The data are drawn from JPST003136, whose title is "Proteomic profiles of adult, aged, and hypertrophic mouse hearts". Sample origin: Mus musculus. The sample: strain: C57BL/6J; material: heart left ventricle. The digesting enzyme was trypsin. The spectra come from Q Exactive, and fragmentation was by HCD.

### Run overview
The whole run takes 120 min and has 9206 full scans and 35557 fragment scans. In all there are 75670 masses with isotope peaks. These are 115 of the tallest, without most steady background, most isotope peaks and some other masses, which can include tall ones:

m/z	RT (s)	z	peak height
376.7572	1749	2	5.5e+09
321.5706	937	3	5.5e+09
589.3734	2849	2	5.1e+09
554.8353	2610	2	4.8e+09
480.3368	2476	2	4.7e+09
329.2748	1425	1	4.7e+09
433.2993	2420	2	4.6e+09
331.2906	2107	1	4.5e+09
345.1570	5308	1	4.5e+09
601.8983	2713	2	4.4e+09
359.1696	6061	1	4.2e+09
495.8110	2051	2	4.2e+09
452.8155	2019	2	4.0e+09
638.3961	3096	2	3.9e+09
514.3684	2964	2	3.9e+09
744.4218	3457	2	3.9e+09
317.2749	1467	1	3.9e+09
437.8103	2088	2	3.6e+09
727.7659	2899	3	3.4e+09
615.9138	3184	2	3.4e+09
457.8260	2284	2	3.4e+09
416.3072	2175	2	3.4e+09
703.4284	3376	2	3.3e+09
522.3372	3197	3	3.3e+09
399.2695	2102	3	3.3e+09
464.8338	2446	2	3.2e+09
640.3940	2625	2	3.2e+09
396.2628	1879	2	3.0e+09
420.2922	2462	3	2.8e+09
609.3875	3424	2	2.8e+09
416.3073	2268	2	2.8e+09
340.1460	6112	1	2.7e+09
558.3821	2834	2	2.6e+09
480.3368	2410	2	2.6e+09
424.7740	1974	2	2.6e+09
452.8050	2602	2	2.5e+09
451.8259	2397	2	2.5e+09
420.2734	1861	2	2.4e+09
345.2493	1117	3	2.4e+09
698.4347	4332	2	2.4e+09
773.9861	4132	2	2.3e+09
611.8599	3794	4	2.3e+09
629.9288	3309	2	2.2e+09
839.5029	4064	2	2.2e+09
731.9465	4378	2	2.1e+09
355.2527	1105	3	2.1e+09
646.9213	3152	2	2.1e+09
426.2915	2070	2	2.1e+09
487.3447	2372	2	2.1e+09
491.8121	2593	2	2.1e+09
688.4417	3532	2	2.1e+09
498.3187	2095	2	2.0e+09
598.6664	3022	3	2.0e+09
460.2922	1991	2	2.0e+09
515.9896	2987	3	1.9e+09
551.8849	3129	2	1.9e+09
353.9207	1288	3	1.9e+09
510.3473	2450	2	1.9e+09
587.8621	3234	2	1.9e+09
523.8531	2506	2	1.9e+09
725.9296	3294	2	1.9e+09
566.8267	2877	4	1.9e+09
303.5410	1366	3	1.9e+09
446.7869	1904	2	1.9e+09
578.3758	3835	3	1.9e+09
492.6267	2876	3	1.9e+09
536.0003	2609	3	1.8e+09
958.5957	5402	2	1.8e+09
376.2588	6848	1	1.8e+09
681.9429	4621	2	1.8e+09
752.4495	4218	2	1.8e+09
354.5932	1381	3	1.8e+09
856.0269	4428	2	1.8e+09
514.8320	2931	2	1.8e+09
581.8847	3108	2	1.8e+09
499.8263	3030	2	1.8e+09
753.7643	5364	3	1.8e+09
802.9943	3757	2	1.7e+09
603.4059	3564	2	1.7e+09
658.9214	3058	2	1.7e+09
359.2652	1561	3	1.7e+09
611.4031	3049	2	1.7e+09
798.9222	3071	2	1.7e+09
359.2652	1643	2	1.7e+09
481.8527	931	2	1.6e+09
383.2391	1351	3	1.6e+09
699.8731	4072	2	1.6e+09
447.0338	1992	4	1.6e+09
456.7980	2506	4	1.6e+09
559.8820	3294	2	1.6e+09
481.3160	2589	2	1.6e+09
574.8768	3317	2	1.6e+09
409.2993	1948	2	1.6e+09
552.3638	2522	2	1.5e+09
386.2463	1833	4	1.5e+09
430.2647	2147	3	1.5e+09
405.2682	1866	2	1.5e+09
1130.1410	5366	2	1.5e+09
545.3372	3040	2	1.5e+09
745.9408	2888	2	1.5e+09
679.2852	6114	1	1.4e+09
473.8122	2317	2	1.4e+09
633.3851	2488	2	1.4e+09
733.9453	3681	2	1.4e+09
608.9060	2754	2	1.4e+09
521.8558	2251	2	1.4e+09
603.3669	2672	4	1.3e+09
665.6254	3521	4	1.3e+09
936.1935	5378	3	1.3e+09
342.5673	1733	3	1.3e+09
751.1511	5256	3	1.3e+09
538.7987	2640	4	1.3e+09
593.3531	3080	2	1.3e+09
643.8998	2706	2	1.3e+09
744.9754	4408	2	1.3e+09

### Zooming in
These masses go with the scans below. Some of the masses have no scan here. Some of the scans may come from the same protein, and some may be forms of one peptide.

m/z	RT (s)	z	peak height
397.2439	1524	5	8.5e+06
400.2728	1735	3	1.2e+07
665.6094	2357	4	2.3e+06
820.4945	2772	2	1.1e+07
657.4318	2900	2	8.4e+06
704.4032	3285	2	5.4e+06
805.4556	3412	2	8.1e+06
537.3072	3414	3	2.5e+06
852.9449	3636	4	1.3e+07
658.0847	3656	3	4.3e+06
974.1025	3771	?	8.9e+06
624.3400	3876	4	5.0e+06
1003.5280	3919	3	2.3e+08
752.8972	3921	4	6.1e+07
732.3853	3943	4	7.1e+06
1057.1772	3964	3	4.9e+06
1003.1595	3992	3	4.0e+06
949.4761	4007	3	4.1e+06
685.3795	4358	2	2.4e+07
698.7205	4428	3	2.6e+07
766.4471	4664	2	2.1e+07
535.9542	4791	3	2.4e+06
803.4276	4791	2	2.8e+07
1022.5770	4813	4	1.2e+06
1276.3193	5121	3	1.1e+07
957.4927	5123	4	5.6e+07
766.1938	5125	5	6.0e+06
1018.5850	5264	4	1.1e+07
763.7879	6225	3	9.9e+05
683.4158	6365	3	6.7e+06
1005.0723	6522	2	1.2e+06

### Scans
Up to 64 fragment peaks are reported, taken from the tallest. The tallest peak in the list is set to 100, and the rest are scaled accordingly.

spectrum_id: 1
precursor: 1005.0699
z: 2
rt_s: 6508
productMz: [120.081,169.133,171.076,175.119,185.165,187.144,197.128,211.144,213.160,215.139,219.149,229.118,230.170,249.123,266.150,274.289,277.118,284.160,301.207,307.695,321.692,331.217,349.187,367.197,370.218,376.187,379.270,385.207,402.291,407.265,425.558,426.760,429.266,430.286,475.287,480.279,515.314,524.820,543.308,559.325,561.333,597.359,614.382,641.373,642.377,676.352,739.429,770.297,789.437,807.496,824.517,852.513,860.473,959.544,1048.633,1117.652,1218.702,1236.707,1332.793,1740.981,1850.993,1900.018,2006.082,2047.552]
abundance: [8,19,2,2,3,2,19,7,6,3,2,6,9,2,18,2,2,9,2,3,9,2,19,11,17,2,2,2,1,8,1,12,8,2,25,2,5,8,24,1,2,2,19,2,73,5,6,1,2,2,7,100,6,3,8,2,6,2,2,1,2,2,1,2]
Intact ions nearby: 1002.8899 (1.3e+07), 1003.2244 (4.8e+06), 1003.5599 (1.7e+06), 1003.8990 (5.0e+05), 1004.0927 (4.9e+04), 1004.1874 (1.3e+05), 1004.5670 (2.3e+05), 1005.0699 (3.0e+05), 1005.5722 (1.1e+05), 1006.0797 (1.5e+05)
Likeliest peptide: no peptide assigned

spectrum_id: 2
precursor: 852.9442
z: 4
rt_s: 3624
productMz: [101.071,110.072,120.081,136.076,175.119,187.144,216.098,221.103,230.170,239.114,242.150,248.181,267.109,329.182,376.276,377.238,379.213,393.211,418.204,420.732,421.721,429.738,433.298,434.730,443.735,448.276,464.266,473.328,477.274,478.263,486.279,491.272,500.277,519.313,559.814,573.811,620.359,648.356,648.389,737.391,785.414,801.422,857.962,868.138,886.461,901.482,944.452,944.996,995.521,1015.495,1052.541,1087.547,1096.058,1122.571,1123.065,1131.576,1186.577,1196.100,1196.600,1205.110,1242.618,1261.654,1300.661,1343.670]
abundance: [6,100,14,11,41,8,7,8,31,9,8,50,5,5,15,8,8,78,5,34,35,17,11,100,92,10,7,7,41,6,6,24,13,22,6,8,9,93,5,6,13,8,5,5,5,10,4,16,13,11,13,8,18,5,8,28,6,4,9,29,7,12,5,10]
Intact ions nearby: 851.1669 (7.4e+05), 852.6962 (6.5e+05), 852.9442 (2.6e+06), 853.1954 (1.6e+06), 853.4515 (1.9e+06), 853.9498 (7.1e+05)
Likeliest peptide: [+229.1629]-FAAEHTIFASNTSSLQITNIANATTRQDR with an M+1 precursor
Estimated probability: 99%
Annotated peaks: {"101.07": "Imm-Q", "110.07": "Imm-H", "120.08": "Imm-F", "175.12": "y1", "216.10": "int. NT", "221.10": "int. HT-H2O", "230.17": "intact tag", "239.11": "int. HT", "242.15": "int. LQ", "267.11": "int. EH", "329.18": "int. SLQ", "377.24": "b1", "393.21": "b5(2+)", "418.20": "y3", "434.73": "b6-H2O(2+)", "443.74": "b6(2+)", "448.28": "b2", "491.27": "b7-H2O(2+)", "500.28": "b7(2+)", "519.31": "b3", "573.81": "b8(2+)", "620.36": "a4", "648.36": "b4", "737.39": "y13(2+)", "785.41": "b5", "801.42": "y14(2+)", "857.96": "y15(2+)", "886.46": "b6", "901.48": "y16(2+)", "944.45": "y8-NH3", "945.00": "y17(2+)", "995.52": "y18(2+)", "1015.50": "y9-NH3", "1052.54": "y19(2+)", "1087.55": "y20-NH3(2+)", "1096.06": "y20(2+)", "1122.57": "y21-H2O(2+)", "1123.07": "y21-H2O(2+) isotope", "1131.58": "y21(2+)", "1196.10": "y22-H2O(2+)", "1196.60": "y22-NH3(2+)", "1205.11": "y22(2+)", "1242.62": "y11-NH3", "1261.65": "y23(2+)", "1343.67": "y12-NH3"}

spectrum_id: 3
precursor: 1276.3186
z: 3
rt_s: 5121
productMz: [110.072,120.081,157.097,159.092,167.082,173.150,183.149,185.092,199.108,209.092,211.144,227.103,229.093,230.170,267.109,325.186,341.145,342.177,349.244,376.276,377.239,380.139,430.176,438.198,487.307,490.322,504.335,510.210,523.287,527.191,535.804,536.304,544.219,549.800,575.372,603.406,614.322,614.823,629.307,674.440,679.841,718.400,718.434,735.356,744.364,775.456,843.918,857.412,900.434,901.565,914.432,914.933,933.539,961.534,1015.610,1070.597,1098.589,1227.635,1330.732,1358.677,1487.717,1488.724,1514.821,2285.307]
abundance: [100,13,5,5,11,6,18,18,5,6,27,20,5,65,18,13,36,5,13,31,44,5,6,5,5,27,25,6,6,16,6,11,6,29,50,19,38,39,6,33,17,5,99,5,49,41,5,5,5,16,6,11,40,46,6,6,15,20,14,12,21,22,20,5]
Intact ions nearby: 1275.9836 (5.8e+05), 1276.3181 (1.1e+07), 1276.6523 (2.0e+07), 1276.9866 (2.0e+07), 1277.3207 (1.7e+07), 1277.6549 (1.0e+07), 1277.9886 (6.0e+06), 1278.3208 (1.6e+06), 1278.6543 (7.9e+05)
Likeliest peptide: [+229.1629]-FILDGWHEMEPENPLFQPSPSMNNLVAQK[+229.1629]
Estimated probability: 99%
Annotated peaks: {"110.07": "Imm-H", "120.08": "Imm-F", "157.10": "int. PS-CO", "159.09": "Imm-W", "167.08": "int. PS-H2O", "183.15": "int. PL-CO", "185.09": "int. PS", "199.11": "int. EP-CO", "209.09": "int. EP-H2O", "211.14": "int. PL", "227.10": "int. EP", "229.09": "int. NN", "230.17": "intact tag", "267.11": "int. HE", "325.19": "int. NPL", "341.15": "int. PEN", "342.18": "int. NNL", "349.24": "a1", "376.28": "y1", "377.24": "b1", "430.18": "int. PSMN", "438.20": "int. PENP", "487.31": "y2-NH3", "490.32": "b2", "504.34": "y2", "510.21": "int. GWHE", "527.19": "int. HEME", "544.22": "int. PSMNN", "549.80": "b7(2+)", "575.37": "y3", "603.41": "b3", "614.32": "b8(2+)", "614.82": "b8(2+) isotope", "674.44": "y4", "679.84": "b9(2+)", "718.43": "b4", "735.36": "b10-H2O(2+)", "744.36": "b10(2+)", "775.46": "b5", "857.41": "b12(2+)", "901.57": "y6", "914.43": "b13(2+)", "914.93": "b13(2+) isotope", "933.54": "a6", "961.53": "b6", "1015.61": "y7", "1070.60": "a7", "1098.59": "b7", "1227.64": "b8", "1330.73": "y10", "1358.68": "b9", "1487.72": "b10", "1488.72": "b10 isotope", "1514.82": "y12"}

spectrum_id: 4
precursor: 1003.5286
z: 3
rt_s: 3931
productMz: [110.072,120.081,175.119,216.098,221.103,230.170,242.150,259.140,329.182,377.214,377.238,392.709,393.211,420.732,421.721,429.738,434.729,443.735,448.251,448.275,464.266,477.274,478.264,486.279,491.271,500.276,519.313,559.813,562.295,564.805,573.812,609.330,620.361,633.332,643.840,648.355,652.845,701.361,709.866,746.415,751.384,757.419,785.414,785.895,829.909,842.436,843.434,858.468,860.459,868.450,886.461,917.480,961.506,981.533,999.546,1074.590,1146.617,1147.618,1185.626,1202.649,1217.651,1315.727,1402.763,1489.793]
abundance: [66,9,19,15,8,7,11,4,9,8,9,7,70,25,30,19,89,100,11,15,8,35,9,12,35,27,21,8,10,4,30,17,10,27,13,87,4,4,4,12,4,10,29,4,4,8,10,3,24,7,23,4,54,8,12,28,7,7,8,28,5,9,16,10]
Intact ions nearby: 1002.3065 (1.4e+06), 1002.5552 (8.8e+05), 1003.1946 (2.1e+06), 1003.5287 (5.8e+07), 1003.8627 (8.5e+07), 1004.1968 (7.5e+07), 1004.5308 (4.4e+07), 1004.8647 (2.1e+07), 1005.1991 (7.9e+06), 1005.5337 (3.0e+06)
Likeliest peptide: [+229.1629]-FAAEHTIFASNTSSLQITNIANATTR
Estimated probability: 99%
Annotated peaks: {"110.07": "Imm-H", "120.08": "Imm-F", "175.12": "y1", "216.10": "int. NT", "230.17": "intact tag", "242.15": "int. LQ", "259.14": "y2-NH3", "329.18": "int. SLQ", "377.21": "y3", "377.24": "b1", "393.21": "b5(2+)", "434.73": "b6-H2O(2+)", "443.74": "b6(2+)", "448.25": "y4", "448.28": "b2", "491.27": "b7-H2O(2+)", "500.28": "b7(2+)", "519.31": "b3", "562.30": "y5", "564.81": "b8-H2O(2+)", "573.81": "b8(2+)", "609.33": "b9(2+)", "620.36": "a4", "633.33": "y6", "643.84": "b10-H2O(2+)", "648.36": "b4", "652.85": "b10(2+)", "709.87": "b11(2+)", "746.42": "y7", "751.38": "b12-H2O(2+)", "757.42": "a5", "785.41": "b5", "843.43": "y8-NH3", "858.47": "a6", "860.46": "y8", "868.45": "b6-H2O", "886.46": "b6", "961.51": "y9", "981.53": "b7-H2O", "999.55": "b7", "1074.59": "y10", "1146.62": "b8", "1147.62": "b8 isotope", "1185.63": "y11-NH3", "1202.65": "y11", "1217.65": "b9", "1315.73": "y12", "1402.76": "y13", "1489.79": "y14"}

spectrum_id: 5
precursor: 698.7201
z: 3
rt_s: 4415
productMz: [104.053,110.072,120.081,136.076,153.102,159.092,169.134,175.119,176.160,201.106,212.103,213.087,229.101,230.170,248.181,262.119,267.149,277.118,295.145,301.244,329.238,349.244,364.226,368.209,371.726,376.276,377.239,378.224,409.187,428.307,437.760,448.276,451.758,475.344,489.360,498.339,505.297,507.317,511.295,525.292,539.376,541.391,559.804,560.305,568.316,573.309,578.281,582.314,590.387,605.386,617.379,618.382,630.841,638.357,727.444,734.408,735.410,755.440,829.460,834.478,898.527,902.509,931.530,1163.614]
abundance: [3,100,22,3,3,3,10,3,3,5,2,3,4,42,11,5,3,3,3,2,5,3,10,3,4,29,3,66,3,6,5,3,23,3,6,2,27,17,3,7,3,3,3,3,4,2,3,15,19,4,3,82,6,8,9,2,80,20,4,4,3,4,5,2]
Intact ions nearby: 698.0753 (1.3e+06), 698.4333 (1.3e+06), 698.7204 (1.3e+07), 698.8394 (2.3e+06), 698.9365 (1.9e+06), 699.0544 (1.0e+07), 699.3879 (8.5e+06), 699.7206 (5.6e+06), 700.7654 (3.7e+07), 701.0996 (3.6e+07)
Likeliest peptide: [+229.1629]-FAGLHFFNPVPMMK[+229.1629]
Estimated probability: 99%
Annotated peaks: {"104.05": "Imm-M", "110.07": "Imm-H", "120.08": "Imm-F", "201.11": "int. PM-CO", "212.10": "int. NP", "229.10": "int. PM", "230.17": "intact tag", "262.12": "int. FN", "267.15": "int. FF-CO", "295.15": "int. FF", "349.24": "a1", "368.21": "y4(2+)", "376.28": "y1", "377.24": "b1", "378.22": "b5(2+)", "409.19": "int. FFN", "448.28": "b2", "451.76": "b6(2+)", "505.30": "b3", "507.32": "y2", "525.29": "b7(2+)", "573.31": "b8-H2O(2+)", "582.31": "b8(2+)", "590.39": "a4", "618.38": "b4", "630.84": "b9(2+)", "638.36": "y3", "727.44": "a5", "735.41": "y4", "755.44": "b5", "834.48": "y5", "902.51": "b6", "931.53": "y6", "1163.61": "b8"}

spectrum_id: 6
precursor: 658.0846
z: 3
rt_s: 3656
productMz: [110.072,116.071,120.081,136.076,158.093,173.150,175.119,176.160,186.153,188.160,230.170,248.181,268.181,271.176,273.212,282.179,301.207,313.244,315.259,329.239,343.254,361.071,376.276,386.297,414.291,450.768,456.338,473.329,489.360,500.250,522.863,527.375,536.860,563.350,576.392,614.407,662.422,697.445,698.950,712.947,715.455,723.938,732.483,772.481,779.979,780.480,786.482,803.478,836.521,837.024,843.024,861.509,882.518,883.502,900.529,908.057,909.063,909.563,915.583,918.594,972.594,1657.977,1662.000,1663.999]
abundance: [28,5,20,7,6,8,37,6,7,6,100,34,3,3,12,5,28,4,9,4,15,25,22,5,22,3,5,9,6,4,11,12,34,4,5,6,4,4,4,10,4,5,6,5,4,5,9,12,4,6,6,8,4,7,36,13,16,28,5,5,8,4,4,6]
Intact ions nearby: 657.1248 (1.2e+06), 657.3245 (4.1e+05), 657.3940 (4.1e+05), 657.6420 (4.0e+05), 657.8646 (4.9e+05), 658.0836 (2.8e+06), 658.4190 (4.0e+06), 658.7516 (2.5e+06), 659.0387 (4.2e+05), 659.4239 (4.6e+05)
Likeliest peptide: [+229.1629]-AILSTK[+229.1629]PPGTFLLR
Estimated probability: 99%
Annotated peaks: {"120.08": "Imm-F", "158.09": "y1-NH3", "175.12": "y1", "230.17": "intact tag", "271.18": "y2-NH3", "273.21": "a1", "301.21": "b1", "386.30": "a2", "414.29": "b2", "450.77": "y8(2+)", "500.25": "int. PPGTF", "527.38": "b3", "536.86": "b6(2+)", "614.41": "b4", "662.42": "b9(2+)", "697.45": "b5-H2O", "712.95": "b10(2+)", "715.46": "b5", "779.98": "y12(2+)", "780.48": "y12(2+) isotope", "786.48": "b11(2+)", "803.48": "y7", "836.52": "y13(2+)", "837.02": "y13(2+) isotope", "843.02": "b12(2+)", "882.52": "y8-H2O", "883.50": "y8-NH3", "900.53": "y8"}

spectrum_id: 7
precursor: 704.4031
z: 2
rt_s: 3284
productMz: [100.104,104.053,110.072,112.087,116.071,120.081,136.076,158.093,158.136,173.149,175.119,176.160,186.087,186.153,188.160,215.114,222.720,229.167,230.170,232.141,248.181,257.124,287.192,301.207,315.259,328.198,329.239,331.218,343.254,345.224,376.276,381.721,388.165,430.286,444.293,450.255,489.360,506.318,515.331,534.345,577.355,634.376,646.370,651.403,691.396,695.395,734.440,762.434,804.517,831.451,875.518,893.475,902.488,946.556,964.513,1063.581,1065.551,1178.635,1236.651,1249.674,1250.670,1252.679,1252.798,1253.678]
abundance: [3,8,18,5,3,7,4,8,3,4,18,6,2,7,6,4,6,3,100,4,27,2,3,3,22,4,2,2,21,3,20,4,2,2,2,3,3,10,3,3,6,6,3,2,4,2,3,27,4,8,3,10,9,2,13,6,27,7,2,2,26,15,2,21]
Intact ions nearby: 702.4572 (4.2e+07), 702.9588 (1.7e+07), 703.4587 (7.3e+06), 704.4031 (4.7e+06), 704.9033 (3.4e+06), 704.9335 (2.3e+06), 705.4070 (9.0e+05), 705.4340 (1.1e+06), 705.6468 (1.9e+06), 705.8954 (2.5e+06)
Likeliest peptide: [+229.1629]-IYAGQMAVLGR
Estimated probability: 99%
Annotated peaks: {"104.05": "Imm-M", "112.09": "Imm-R-NH3", "136.08": "Imm-Y", "158.09": "y1-NH3", "175.12": "y1", "215.11": "y2-NH3", "230.17": "intact tag", "232.14": "y2", "257.12": "int. AGQ", "315.26": "a1", "328.20": "y3-NH3", "343.25": "b1", "345.22": "y3", "388.17": "int. AGQM", "444.29": "y4", "506.32": "b2", "515.33": "y5", "577.36": "b3", "634.38": "b4", "646.37": "y6", "695.40": "parent-H2O(2+)", "734.44": "a5", "762.43": "b5", "831.45": "y8", "893.48": "b6", "902.49": "y9", "964.51": "b7", "1063.58": "b8", "1065.55": "y10"}

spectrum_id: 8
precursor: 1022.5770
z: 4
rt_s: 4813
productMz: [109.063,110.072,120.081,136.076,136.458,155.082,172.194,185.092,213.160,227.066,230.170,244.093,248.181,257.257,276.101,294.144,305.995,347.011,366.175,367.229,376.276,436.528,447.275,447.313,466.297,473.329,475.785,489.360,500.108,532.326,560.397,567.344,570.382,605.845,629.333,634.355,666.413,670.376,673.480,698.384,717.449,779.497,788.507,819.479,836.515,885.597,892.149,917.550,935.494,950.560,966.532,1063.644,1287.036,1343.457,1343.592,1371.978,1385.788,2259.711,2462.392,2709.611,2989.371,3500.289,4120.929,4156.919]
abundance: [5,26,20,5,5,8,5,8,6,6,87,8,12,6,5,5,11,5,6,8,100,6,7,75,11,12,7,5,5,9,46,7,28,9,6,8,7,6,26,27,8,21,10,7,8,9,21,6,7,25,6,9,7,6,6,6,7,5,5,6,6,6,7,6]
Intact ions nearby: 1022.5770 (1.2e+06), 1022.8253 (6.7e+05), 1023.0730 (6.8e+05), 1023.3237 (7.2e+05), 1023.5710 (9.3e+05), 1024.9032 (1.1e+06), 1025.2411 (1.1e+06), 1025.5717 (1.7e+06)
Likeliest peptide: [+229.1629]-HVTVIGGGLM[+15.9949]GAGIAQVAAATGHTVVLVDQTEDILAK[+229.1629]
Estimated probability: 99%
Annotated peaks: {"110.07": "Imm-H", "213.16": "int. VI", "230.17": "intact tag", "244.09": "int. DQ", "276.10": "int. M[+15.9949]GA", "367.23": "b1", "376.28": "y1", "447.28": "b7(2+)", "447.31": "y2", "466.30": "b2", "475.79": "b8(2+)", "532.33": "b9(2+)", "560.40": "y3", "567.34": "b3", "605.85": "b10(2+)", "634.36": "b11(2+)", "666.41": "b4", "673.48": "y4", "698.38": "b13(2+)", "779.50": "b5", "788.51": "y5", "836.52": "b6", "917.55": "y6", "950.56": "b8", "966.53": "b19-NH3(2+)", "1063.64": "b9"}

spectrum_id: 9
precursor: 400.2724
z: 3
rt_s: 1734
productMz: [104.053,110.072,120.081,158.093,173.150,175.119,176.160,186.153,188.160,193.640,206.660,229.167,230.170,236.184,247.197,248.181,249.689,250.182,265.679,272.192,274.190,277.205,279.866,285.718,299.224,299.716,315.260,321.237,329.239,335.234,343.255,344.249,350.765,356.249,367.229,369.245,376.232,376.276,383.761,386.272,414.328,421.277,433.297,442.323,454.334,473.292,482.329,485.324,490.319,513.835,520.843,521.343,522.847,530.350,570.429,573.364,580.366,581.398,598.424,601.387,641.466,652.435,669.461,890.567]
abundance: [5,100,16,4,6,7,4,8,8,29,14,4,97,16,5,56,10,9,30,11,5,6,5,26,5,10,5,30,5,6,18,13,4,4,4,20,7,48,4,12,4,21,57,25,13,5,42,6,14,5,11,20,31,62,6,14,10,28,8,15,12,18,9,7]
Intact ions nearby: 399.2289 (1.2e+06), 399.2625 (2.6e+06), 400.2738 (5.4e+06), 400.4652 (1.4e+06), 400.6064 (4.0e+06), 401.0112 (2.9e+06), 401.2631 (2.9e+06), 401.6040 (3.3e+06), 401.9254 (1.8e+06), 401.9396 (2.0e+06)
Likeliest peptide: [+229.1629]-RIVAPGK[+229.1629]
Estimated probability: 99%
Annotated peaks: {"193.64": "b1(2+)", "230.17": "intact tag", "250.18": "b2(2+)", "265.68": "y3(2+)", "299.72": "b3(2+)", "335.23": "b4(2+)", "376.28": "y1", "383.76": "b5(2+)", "386.27": "b1", "433.30": "y2", "482.33": "b2-NH3", "530.35": "y3", "570.43": "a3", "581.40": "b3-NH3", "598.42": "b3", "601.39": "y4", "641.47": "a4", "652.44": "b4-NH3", "669.46": "b4"}

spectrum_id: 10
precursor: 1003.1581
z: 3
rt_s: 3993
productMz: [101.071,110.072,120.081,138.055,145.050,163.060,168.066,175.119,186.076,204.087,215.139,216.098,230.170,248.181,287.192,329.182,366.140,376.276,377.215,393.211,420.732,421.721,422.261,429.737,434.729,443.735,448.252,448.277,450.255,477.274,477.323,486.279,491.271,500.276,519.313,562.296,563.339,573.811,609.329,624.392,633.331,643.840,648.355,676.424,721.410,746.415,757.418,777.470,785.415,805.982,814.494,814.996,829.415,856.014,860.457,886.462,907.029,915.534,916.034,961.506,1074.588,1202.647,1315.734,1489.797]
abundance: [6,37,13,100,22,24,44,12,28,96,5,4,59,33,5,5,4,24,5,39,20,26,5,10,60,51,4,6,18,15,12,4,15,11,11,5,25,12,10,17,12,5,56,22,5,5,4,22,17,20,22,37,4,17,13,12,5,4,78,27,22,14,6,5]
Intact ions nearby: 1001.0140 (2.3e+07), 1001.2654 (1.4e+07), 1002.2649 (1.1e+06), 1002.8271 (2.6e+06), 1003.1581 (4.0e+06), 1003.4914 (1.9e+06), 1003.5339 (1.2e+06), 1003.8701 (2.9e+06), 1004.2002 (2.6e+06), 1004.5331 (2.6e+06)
Likeliest peptide: [+229.1629]-GYLLTLN[+1378.4757]FTK[+229.1629] with an M+1 precursor
Estimated probability: 90%
Annotated peaks: {"120.08": "Imm-F", "138.06": "HexNAc fragment oxonium", "168.07": "HexNAc-2H2O oxonium", "186.08": "HexNAc-H2O oxonium", "204.09": "HexNAc oxonium", "215.14": "int. LT", "230.17": "intact tag", "287.19": "b1", "329.18": "int. TLN", "366.14": "HexHexNAc oxonium", "376.28": "y1", "422.26": "a2", "450.26": "b2", "477.32": "y2", "563.34": "b3", "624.39": "y3", "676.42": "b4", "721.41": "y4-NH3", "777.47": "b5", "814.49": "Y0(2+)", "815.00": "Y0(2+) isotope", "916.03": "Y1(2+)"}

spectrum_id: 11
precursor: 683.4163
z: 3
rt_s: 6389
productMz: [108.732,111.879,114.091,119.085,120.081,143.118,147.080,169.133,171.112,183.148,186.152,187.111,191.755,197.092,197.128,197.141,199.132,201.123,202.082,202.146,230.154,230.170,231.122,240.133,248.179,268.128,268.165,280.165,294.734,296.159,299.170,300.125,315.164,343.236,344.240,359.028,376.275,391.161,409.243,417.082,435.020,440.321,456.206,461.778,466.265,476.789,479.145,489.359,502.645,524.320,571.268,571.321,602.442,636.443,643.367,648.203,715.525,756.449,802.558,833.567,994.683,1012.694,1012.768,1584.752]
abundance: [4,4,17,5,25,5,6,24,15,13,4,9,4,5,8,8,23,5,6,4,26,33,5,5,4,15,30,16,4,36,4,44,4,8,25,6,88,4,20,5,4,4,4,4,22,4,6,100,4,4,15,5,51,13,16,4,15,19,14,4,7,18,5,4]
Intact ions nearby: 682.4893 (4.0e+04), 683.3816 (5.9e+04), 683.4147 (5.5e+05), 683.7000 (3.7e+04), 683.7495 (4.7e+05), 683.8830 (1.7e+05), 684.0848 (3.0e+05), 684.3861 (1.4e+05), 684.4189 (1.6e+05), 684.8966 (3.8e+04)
Likeliest peptide: unknown

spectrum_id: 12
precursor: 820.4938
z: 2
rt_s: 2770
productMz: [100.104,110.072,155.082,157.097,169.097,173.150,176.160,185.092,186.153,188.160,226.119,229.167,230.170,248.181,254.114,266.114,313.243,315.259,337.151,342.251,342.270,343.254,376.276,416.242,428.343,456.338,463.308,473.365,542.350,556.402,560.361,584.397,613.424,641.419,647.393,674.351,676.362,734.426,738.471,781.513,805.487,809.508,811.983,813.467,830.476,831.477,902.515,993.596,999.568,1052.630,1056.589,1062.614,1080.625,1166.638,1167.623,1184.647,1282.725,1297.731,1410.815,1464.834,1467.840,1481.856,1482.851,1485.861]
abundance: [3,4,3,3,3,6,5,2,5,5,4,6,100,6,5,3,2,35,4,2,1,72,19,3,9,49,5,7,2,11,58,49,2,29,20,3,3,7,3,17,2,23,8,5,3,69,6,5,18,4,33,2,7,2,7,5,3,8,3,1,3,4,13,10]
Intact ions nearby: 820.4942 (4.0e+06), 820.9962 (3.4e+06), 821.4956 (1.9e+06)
Likeliest peptide: [+229.1629]-LLQGPAPSSPSK[+229.1629]
Estimated probability: 99%
Annotated peaks: {"155.08": "int. GP", "157.10": "int. PS-CO", "169.10": "int. PA", "185.09": "int. PS", "226.12": "int. GPA", "230.17": "intact tag", "315.26": "a1", "343.25": "b1", "376.28": "y1", "416.24": "y6(2+)", "428.34": "a2", "456.34": "b2", "463.31": "y2", "542.35": "y3-H2O", "556.40": "a3", "560.36": "y3", "584.40": "b3", "613.42": "a4", "641.42": "b4", "647.39": "y4", "734.43": "y5", "738.47": "b5", "781.51": "a6", "809.51": "b6", "811.98": "parent-NH3(2+)", "813.47": "y6-H2O", "831.48": "y6", "902.52": "y7", "993.60": "b8", "999.57": "y8", "1052.63": "a9", "1056.59": "y9", "1062.61": "b9-H2O", "1080.63": "b9", "1166.64": "y10-H2O", "1167.62": "y10-NH3", "1184.65": "y10", "1297.73": "y11"}

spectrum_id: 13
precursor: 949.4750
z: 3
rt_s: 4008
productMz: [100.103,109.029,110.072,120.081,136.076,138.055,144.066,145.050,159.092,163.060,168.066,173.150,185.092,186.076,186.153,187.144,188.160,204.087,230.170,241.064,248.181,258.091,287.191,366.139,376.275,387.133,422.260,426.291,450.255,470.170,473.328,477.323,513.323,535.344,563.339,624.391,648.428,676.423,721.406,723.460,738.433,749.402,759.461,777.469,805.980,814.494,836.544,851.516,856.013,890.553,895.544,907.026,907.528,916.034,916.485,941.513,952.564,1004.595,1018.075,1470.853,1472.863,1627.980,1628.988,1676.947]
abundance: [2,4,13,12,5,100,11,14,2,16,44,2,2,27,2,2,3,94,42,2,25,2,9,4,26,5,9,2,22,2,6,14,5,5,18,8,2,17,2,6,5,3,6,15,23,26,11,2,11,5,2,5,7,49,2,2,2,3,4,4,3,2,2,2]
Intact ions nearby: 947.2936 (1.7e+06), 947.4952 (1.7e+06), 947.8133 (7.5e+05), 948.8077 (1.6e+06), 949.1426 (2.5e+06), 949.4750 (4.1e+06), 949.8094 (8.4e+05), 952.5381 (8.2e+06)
Likeliest peptide: [+229.1629]-GYLLTLN[+1216.4229]FTK[+229.1629] with an M+2 precursor
Estimated probability: 90%
Annotated peaks: {"120.08": "Imm-F", "136.08": "Imm-Y", "138.06": "HexNAc fragment oxonium", "144.07": "HexNAc fragment oxonium", "168.07": "HexNAc-2H2O oxonium", "186.08": "HexNAc-H2O oxonium", "204.09": "HexNAc oxonium", "230.17": "intact tag", "287.19": "b1", "366.14": "HexHexNAc oxonium", "376.28": "y1", "422.26": "a2", "450.26": "b2", "477.32": "y2", "535.34": "a3", "563.34": "b3", "624.39": "y3", "648.43": "a4", "676.42": "b4", "721.41": "y4-NH3", "738.43": "y4", "759.46": "b5-H2O", "777.47": "b5", "814.49": "Y0(2+)", "851.52": "y5", "890.55": "b6", "916.03": "Y1(2+)", "952.56": "y6", "1004.60": "b7", "1627.98": "Y0", "1628.99": "Y0 isotope"}

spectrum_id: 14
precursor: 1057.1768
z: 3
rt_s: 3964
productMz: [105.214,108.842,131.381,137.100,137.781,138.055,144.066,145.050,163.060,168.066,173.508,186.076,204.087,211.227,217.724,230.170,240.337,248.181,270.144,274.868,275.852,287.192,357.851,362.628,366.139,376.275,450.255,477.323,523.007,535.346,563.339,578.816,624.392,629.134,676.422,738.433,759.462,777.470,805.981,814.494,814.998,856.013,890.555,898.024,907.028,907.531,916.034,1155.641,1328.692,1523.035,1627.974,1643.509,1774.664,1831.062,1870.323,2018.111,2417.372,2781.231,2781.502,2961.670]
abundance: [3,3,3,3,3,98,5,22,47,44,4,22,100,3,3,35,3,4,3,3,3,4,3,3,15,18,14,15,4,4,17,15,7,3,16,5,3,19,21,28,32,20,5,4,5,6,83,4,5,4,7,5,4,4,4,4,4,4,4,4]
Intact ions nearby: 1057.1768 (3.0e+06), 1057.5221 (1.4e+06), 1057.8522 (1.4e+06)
Likeliest peptide: [+229.1629]-GYLLTLN[+1540.5285]FTK[+229.1629] with an M+1 precursor
Estimated probability: 90%
Annotated peaks: {"138.06": "HexNAc fragment oxonium", "144.07": "HexNAc fragment oxonium", "168.07": "HexNAc-2H2O oxonium", "186.08": "HexNAc-H2O oxonium", "204.09": "HexNAc oxonium", "230.17": "intact tag", "287.19": "b1", "366.14": "HexHexNAc oxonium", "376.28": "y1", "450.26": "b2", "477.32": "y2", "535.35": "a3", "563.34": "b3", "624.39": "y3", "676.42": "b4", "738.43": "y4", "759.46": "b5-H2O", "777.47": "b5", "814.49": "Y0(2+)", "815.00": "Y0(2+) isotope", "890.56": "b6", "916.03": "Y1(2+)", "1627.97": "Y0", "1831.06": "Y1"}

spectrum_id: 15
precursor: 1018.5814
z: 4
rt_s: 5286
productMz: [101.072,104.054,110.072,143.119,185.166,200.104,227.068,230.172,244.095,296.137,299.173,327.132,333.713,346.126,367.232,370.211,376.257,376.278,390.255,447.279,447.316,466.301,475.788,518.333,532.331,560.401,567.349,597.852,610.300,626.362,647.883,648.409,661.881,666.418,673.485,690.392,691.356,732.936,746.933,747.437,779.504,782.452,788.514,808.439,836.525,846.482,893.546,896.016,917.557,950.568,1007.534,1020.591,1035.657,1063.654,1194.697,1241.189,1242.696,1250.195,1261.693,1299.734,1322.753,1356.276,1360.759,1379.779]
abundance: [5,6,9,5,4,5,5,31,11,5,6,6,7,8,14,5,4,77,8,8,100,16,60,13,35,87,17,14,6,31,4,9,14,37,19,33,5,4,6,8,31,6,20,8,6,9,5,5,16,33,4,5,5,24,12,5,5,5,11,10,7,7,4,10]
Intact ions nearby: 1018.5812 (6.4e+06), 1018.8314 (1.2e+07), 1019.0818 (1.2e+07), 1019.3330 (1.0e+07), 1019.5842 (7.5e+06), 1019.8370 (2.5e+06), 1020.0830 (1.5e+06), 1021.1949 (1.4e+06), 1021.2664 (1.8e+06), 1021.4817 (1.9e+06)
Relative to scan 8, this peptide measures about 15.98 Da lighter. The peaks in common include scan 8's b9, b9(2+), y1, y2, y3, y4, y5 and y6. Moved by the same mass, divided by the ion's charge: scan 8's b10(2+) to 597.85, b11(2+) to 626.36, b13(2+) to 690.39.
Likeliest peptide: [+229.1629]-HVTVIGGGLMGAGIAQVAAATGHTVVLVDQTEDILAK[+229.1629]
Estimated probability: 90%
Annotated peaks: {"101.07": "Imm-Q", "104.05": "Imm-M", "110.07": "Imm-H", "200.10": "int. AQ", "230.17": "intact tag", "244.10": "int. DQ", "296.14": "int. TGH", "299.17": "int. AQV", "333.71": "b4(2+)", "346.13": "int. TED", "367.23": "b1", "370.21": "int. GIAQ", "376.28": "y1", "390.26": "b5(2+)", "447.28": "b7(2+)", "447.32": "y2", "466.30": "b2", "475.79": "b8(2+)", "532.33": "b9(2+)", "560.40": "y3", "567.35": "b3", "597.85": "b10(2+)", "626.36": "b11(2+)", "648.41": "b4-H2O", "661.88": "b12(2+)", "666.42": "b4", "673.49": "y4", "690.39": "b13(2+)", "746.93": "b14(2+)", "747.44": "b14(2+) isotope", "779.50": "b5", "782.45": "b15(2+)", "788.51": "y5", "836.53": "b6", "846.48": "b16(2+)", "893.55": "b7", "896.02": "b17(2+)", "917.56": "y6", "950.57": "b8", "1035.66": "a9", "1063.65": "b9", "1194.70": "b10", "1241.19": "b25-H2O(2+)", "1250.20": "b25(2+)", "1261.69": "y9", "1299.73": "b26(2+)", "1322.75": "b12", "1356.28": "b27(2+)", "1360.76": "y10", "1379.78": "b13"}

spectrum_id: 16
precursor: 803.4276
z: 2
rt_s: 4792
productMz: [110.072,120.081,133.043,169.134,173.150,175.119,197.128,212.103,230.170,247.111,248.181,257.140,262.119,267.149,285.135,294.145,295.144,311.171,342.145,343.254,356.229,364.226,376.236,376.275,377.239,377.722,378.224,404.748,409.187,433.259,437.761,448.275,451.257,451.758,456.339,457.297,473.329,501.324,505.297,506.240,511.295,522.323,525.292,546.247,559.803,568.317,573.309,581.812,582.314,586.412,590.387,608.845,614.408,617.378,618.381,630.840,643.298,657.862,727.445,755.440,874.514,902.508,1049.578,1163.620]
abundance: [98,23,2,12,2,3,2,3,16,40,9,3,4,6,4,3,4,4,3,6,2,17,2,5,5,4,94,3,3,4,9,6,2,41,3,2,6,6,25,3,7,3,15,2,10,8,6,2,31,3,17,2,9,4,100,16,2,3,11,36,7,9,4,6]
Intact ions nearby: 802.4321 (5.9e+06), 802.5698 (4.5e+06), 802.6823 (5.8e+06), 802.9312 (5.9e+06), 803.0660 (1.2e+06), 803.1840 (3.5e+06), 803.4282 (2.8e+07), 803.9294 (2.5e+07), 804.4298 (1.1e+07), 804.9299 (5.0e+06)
Relative to scan 5, the neutral mass is about 488.30 Da lighter. Shared peaks include that scan's b4, b5, b6, b6(2+), b7(2+), b8, b8(2+) and b9(2+). Moved by the same mass: scan 5's y4 to 247.11 (y2 here).
Likeliest peptide: [+229.1629]-FAGLHFFNPVPM
Estimated probability: 99%
Annotated peaks: {"110.07": "Imm-H", "120.08": "Imm-F", "169.13": "int. PV-CO", "197.13": "int. PV", "212.10": "int. NP", "230.17": "intact tag", "247.11": "y2", "257.14": "int. HF-CO", "262.12": "int. FN", "267.15": "int. FF-CO", "285.14": "int. HF", "295.14": "int. FF", "311.17": "int. NPV", "377.24": "b1", "409.19": "int. FFN", "448.28": "b2", "451.76": "b6(2+)", "505.30": "b3", "506.24": "int. FFNP", "525.29": "b7(2+)", "546.25": "int. HFFN", "573.31": "b8-H2O(2+)", "582.31": "b8(2+)", "590.39": "a4", "618.38": "b4", "630.84": "b9(2+)", "727.45": "a5", "755.44": "b5", "874.51": "a6", "902.51": "b6", "1049.58": "b7", "1163.62": "b8"}

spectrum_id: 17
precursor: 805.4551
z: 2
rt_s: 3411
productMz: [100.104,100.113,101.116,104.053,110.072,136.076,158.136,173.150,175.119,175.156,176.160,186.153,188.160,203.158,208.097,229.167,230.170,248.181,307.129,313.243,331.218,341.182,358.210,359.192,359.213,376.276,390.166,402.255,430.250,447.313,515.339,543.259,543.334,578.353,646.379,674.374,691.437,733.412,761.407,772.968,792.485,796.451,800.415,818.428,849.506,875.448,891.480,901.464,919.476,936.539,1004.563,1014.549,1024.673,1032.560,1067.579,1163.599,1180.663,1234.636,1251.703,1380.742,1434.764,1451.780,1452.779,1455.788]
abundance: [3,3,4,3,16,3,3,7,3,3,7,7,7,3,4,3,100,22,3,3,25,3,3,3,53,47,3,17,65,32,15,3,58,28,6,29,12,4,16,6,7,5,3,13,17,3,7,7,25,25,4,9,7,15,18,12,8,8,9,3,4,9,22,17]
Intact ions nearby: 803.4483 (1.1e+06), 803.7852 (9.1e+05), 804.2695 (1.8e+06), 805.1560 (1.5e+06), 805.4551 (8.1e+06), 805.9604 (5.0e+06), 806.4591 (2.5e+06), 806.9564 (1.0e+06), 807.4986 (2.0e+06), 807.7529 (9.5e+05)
Likeliest peptide: [+229.1629]-EALMSGTLMAK[+229.1629]
Estimated probability: 99%
Annotated peaks: {"104.05": "Imm-M", "230.17": "intact tag", "331.22": "a1", "359.19": "int. SGTL", "359.21": "b1", "376.28": "y1", "402.26": "a2", "430.25": "b2", "447.31": "y2", "515.34": "a3", "543.33": "b3", "578.35": "y3", "646.38": "a4", "674.37": "b4", "691.44": "y4", "733.41": "a5", "761.41": "b5", "792.49": "y5", "796.45": "parent-H2O(2+)", "800.42": "b6-H2O", "818.43": "b6", "849.51": "y6", "891.48": "a7", "901.46": "b7-H2O", "919.48": "b7", "936.54": "y7", "1004.56": "a8", "1014.55": "b8-H2O", "1032.56": "b8", "1067.58": "y8", "1163.60": "b9", "1180.66": "y9", "1234.64": "b10", "1251.70": "y10"}

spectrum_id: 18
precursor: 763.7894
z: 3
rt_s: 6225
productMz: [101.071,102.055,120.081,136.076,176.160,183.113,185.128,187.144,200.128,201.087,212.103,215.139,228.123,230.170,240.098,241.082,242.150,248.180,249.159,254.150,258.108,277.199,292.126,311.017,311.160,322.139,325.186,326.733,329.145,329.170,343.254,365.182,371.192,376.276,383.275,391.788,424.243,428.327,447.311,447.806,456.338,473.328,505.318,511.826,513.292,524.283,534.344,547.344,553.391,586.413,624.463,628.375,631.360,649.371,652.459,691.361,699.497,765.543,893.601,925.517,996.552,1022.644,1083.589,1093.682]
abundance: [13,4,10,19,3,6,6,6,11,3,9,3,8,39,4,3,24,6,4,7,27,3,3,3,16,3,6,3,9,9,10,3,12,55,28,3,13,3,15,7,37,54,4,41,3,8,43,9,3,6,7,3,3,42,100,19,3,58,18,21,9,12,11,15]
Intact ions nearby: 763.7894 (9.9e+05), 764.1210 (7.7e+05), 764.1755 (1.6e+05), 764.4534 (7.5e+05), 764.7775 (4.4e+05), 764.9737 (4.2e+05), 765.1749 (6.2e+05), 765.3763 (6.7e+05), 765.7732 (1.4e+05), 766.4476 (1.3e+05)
Likeliest peptide: [+229.1629]-LLPVLQEALSAYLDSAK[+229.1629]
Estimated probability: 99%
Annotated peaks: {"101.07": "Imm-Q", "102.06": "Imm-E", "136.08": "Imm-Y", "185.13": "int. AL", "201.09": "int. EA", "230.17": "intact tag", "240.10": "int. QE-H2O", "242.15": "int. LQ", "258.11": "int. QE", "322.14": "int. SAY", "325.19": "y4(2+)", "329.15": "int. QEA", "343.25": "b1", "371.19": "int. LQE", "376.28": "y1", "447.31": "y2", "456.34": "b2", "534.34": "y3", "553.39": "b3", "624.46": "a4", "631.36": "y4-H2O", "649.37": "y4", "652.46": "b4", "765.54": "b5", "893.60": "b6", "925.52": "y6", "996.55": "y7", "1022.64": "b7", "1083.59": "y8", "1093.68": "b8"}

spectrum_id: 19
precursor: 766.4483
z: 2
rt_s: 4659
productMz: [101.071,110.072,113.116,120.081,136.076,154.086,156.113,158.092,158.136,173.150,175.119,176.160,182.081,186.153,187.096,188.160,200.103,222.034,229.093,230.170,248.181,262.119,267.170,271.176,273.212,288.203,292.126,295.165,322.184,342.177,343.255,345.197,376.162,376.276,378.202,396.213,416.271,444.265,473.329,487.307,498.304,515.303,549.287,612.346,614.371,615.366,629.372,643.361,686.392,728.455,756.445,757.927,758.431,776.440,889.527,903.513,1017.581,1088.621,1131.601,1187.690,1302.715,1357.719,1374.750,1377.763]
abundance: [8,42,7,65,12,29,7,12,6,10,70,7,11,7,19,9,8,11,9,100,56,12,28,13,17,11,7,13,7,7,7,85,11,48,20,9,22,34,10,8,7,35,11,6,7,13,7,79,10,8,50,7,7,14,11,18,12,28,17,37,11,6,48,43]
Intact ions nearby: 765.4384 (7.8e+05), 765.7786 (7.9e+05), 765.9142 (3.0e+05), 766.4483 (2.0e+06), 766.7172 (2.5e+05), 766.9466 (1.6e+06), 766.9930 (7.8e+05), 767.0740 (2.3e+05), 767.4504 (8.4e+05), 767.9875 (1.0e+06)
Likeliest peptide: [+229.1629]-DVAQIFNNILR
Estimated probability: 90%
Annotated peaks: {"101.07": "Imm-Q", "120.08": "Imm-F", "158.09": "y1-NH3", "175.12": "y1", "200.10": "int. AQ", "229.09": "int. NN", "230.17": "intact tag", "262.12": "int. FN", "271.18": "y2-NH3", "288.20": "y2", "342.18": "int. NNI", "345.20": "b1", "376.16": "int. FNN", "416.27": "a2", "444.27": "b2", "487.31": "a3", "498.30": "y4-NH3", "515.30": "b3", "612.35": "y5-NH3", "615.37": "a4", "629.37": "y5", "643.36": "b4", "728.46": "a5", "756.45": "b5", "757.93": "parent-NH3(2+)", "758.43": "parent-NH3(2+) isotope", "776.44": "y6", "889.53": "y7", "903.51": "b6", "1017.58": "y8", "1088.62": "y9", "1131.60": "b8", "1187.69": "y10"}

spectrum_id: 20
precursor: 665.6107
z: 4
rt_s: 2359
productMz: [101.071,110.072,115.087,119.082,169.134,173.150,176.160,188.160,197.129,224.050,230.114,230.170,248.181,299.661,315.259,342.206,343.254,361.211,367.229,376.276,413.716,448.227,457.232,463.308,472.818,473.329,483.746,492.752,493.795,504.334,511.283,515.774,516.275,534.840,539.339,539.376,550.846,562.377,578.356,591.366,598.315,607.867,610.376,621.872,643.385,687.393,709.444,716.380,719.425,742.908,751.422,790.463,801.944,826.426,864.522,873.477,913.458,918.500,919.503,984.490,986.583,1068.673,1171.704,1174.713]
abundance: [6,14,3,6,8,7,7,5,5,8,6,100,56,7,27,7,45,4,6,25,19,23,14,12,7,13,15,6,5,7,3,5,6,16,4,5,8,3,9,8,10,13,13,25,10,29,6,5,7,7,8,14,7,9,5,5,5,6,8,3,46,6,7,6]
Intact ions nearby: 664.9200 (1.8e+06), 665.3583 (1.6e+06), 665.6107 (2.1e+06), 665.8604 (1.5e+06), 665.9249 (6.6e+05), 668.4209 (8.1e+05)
Likeliest peptide: [+229.1629]-HSGSLDSAATQMSSPQLTRPK[+229.1629] with an M+2 precursor
Estimated probability: 99%
Annotated peaks: {"101.07": "Imm-Q", "110.07": "Imm-H", "230.11": "int. SAA", "230.17": "intact tag", "299.66": "b4(2+)", "367.23": "b1", "376.28": "y1", "413.72": "b6(2+)", "448.23": "b7-H2O(2+)", "457.23": "b7(2+)", "473.33": "y2", "483.75": "b8-H2O(2+)", "492.75": "b8(2+)", "511.28": "b3", "534.84": "y7(2+)", "578.36": "y8(2+)", "598.32": "b4", "621.87": "y9(2+)", "687.39": "y10(2+)", "716.38": "y18(3+)", "742.91": "y11-NH3(2+)", "751.42": "y11(2+)", "801.94": "y12(2+)", "826.43": "b6", "913.46": "b7", "984.49": "b8", "1068.67": "y7"}

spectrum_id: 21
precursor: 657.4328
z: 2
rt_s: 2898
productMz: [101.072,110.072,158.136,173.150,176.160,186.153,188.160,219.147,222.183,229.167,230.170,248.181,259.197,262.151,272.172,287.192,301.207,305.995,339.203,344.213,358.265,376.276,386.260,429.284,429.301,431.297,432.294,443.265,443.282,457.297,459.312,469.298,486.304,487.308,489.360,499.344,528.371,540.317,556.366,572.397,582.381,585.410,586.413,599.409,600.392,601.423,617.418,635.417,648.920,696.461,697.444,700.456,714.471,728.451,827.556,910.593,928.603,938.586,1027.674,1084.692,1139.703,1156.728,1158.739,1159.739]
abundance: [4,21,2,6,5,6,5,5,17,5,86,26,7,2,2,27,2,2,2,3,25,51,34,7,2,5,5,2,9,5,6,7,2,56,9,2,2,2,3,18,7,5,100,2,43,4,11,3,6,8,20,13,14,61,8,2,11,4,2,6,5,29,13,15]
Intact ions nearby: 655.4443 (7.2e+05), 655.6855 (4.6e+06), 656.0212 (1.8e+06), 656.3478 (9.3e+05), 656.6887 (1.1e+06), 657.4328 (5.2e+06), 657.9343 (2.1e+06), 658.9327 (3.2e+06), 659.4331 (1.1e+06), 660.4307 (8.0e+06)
Likeliest peptide: [+229.1629]-GVTIQPLK[+229.1629]
Estimated probability: 99%
Annotated peaks: {"101.07": "Imm-Q", "230.17": "intact tag", "259.20": "a1", "287.19": "b1", "339.20": "int. IQP", "358.27": "a2", "376.28": "y1", "386.26": "b2", "459.31": "a3", "469.30": "b3-H2O", "487.31": "b3", "489.36": "y2", "572.40": "a4", "582.38": "b4-H2O", "586.41": "y3", "600.39": "b4", "648.92": "parent-NH3(2+)", "696.46": "y4-H2O", "697.44": "y4-NH3", "700.46": "a5", "714.47": "y4", "728.45": "b5", "827.56": "y5", "910.59": "y6-H2O", "928.60": "y6", "938.59": "b7", "1027.67": "y7"}

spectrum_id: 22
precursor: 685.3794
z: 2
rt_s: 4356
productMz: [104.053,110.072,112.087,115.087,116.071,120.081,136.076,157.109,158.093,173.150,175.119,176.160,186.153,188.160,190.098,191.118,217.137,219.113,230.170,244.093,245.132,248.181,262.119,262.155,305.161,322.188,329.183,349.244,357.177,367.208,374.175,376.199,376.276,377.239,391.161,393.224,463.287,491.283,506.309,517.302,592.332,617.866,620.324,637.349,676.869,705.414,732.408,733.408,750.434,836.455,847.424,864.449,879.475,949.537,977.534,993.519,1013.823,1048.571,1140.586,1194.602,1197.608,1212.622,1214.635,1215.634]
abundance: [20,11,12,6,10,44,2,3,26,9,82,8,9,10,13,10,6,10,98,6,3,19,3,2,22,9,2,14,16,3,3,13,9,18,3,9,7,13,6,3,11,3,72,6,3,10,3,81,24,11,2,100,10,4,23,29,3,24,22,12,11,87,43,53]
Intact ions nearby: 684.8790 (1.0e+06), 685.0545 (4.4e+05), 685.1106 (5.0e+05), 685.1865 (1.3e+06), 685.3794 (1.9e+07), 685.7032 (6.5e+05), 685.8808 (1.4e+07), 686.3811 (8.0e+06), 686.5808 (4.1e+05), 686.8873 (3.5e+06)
Likeliest peptide: [+229.1629]-FNELMIAFR
Estimated probability: 99%
Annotated peaks: {"104.05": "Imm-M", "112.09": "Imm-R-NH3", "120.08": "Imm-F", "157.11": "y1-H2O", "158.09": "y1-NH3", "175.12": "y1", "191.12": "int. AF-CO", "217.14": "int. LM-CO", "219.11": "int. AF", "230.17": "intact tag", "244.09": "int. NE", "245.13": "int. LM", "305.16": "y2-NH3", "322.19": "y2", "349.24": "a1", "357.18": "int. NEL", "367.21": "y6-NH3(2+)", "374.18": "int. ELM", "376.20": "y3-NH3", "377.24": "b1", "393.22": "y3", "463.29": "a2", "491.28": "b2", "506.31": "y4", "592.33": "a3", "620.32": "b3", "637.35": "y5", "676.87": "parent-NH3(2+)", "705.41": "a4", "733.41": "b4", "750.43": "y6", "836.46": "a5", "847.42": "b5-NH3", "864.45": "b5", "879.48": "y7", "949.54": "a6", "977.53": "b6", "993.52": "y8", "1048.57": "b7"}

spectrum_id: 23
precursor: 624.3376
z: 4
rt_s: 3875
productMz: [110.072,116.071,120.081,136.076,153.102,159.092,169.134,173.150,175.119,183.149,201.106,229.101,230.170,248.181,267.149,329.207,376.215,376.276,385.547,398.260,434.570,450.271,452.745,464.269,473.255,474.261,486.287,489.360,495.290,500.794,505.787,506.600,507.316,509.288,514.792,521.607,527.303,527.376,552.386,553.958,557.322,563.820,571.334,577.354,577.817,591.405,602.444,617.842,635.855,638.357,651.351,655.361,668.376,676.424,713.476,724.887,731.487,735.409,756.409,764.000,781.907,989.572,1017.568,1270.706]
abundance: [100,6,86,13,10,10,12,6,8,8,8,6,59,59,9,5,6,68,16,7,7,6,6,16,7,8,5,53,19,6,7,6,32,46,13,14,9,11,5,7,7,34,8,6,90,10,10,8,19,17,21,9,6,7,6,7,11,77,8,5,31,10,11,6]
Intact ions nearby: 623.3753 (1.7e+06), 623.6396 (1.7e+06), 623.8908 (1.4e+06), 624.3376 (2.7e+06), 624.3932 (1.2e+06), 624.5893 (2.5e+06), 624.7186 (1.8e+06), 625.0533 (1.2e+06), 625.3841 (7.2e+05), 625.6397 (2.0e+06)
Likeliest peptide: [+229.1629]-QDRFAGLHFFNPVPMMK[+229.1629] with an M+1 precursor
Estimated probability: 99%
Annotated peaks: {"110.07": "Imm-H", "120.08": "Imm-F", "201.11": "int. PM-CO", "229.10": "int. PM", "230.17": "intact tag", "376.28": "y1", "385.55": "b8(3+)", "434.57": "b9(3+)", "452.75": "b6(2+)", "473.26": "b2", "507.32": "y2", "509.29": "b7(2+)", "521.61": "b11(3+)", "553.96": "b12(3+)", "577.82": "b8(2+)", "638.36": "y3", "651.35": "b9(2+)", "724.89": "b10(2+)", "735.41": "y4", "781.91": "b11(2+)", "989.57": "a7", "1017.57": "b7"}

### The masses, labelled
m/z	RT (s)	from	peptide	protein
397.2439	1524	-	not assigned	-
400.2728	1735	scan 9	[+229.1629]-RIVAPGK[+229.1629]	Aldoa
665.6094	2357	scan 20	[+229.1629]-HSGSLDSAATQMSSPQLTRPK[+229.1629] with an M+2 precursor	Perm1
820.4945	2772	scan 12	[+229.1629]-LLQGPAPSSPSK[+229.1629]	Perm1
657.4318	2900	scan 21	[+229.1629]-GVTIQPLK[+229.1629]	Mrpl15
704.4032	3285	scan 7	[+229.1629]-IYAGQMAVLGR	Coq7
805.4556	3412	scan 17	[+229.1629]-EALMSGTLMAK[+229.1629]	Perm1
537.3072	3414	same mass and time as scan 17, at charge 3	[+229.1629]-EALMSGTLMAK[+229.1629]	Perm1
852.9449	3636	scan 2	[+229.1629]-FAAEHTIFASNTSSLQITNIANATTRQDR with an M+1 precursor	Hadh
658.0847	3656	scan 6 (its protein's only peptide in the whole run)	[+229.1629]-AILSTK[+229.1629]PPGTFLLR	Stat3 (rests on one peptide)
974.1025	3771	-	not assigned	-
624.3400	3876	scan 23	[+229.1629]-QDRFAGLHFFNPVPMMK[+229.1629] with an M+1 precursor	Hadh
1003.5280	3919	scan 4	[+229.1629]-FAAEHTIFASNTSSLQITNIANATTR	Hadh
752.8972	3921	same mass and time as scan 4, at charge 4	[+229.1629]-FAAEHTIFASNTSSLQITNIANATTR	Hadh
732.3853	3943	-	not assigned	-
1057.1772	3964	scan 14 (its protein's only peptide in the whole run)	[+229.1629]-GYLLTLN[+1540.5285]FTK[+229.1629] with an M+1 precursor	Lamp1 (rests on one peptide)
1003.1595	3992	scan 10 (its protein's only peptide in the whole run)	[+229.1629]-GYLLTLN[+1378.4757]FTK[+229.1629] with an M+1 precursor	Lamp1 (rests on one peptide)
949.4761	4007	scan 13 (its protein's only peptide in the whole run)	[+229.1629]-GYLLTLN[+1216.4229]FTK[+229.1629] with an M+2 precursor	Lamp1 (rests on one peptide)
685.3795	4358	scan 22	[+229.1629]-FNELMIAFR	Coq7
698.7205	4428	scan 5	[+229.1629]-FAGLHFFNPVPMMK[+229.1629]	Hadh
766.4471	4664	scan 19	[+229.1629]-DVAQIFNNILR	Cab39
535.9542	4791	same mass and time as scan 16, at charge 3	[+229.1629]-FAGLHFFNPVPM	Hadh
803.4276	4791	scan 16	[+229.1629]-FAGLHFFNPVPM	Hadh
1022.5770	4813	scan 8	[+229.1629]-HVTVIGGGLM[+15.9949]GAGIAQVAAATGHTVVLVDQTEDILAK[+229.1629]	Hadh
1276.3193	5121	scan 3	[+229.1629]-FILDGWHEMEPENPLFQPSPSMNNLVAQK[+229.1629]	Hadh
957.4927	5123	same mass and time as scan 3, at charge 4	[+229.1629]-FILDGWHEMEPENPLFQPSPSMNNLVAQK[+229.1629]	Hadh
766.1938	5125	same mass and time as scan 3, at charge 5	[+229.1629]-FILDGWHEMEPENPLFQPSPSMNNLVAQK[+229.1629]	Hadh
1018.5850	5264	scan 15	[+229.1629]-HVTVIGGGLMGAGIAQVAAATGHTVVLVDQTEDILAK[+229.1629]	Hadh
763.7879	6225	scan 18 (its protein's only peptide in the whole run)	[+229.1629]-LLPVLQEALSAYLDSAK[+229.1629]	Prune1 (rests on one peptide)
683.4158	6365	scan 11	not assigned	-
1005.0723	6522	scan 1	not assigned	-

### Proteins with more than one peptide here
- Scans 2, 3, 4, 5, 8, 15, 16 and 23: 7 peptides of Hydroxyacyl-coenzyme A dehydrogenase, mitochondrial (Hadh, Q61425). These scans cover residues 29-65, 137-179 and 272-300 of its 314 residues.
- Scans 7 and 22: 2 peptides of NADPH-dependent 3-demethoxyubiquinone 3-hydroxylase, mitochondrial (Coq7, P97478). These scans cover residues 66-76 and 97-105 of its 217 residues.
- Scans 12, 17 and 20: 3 peptides of PGC-1 and ERR-induced regulator in muscle protein 1 (Perm1, Q149B8). These scans cover residues 141-152 and 195-226 of its 807 residues.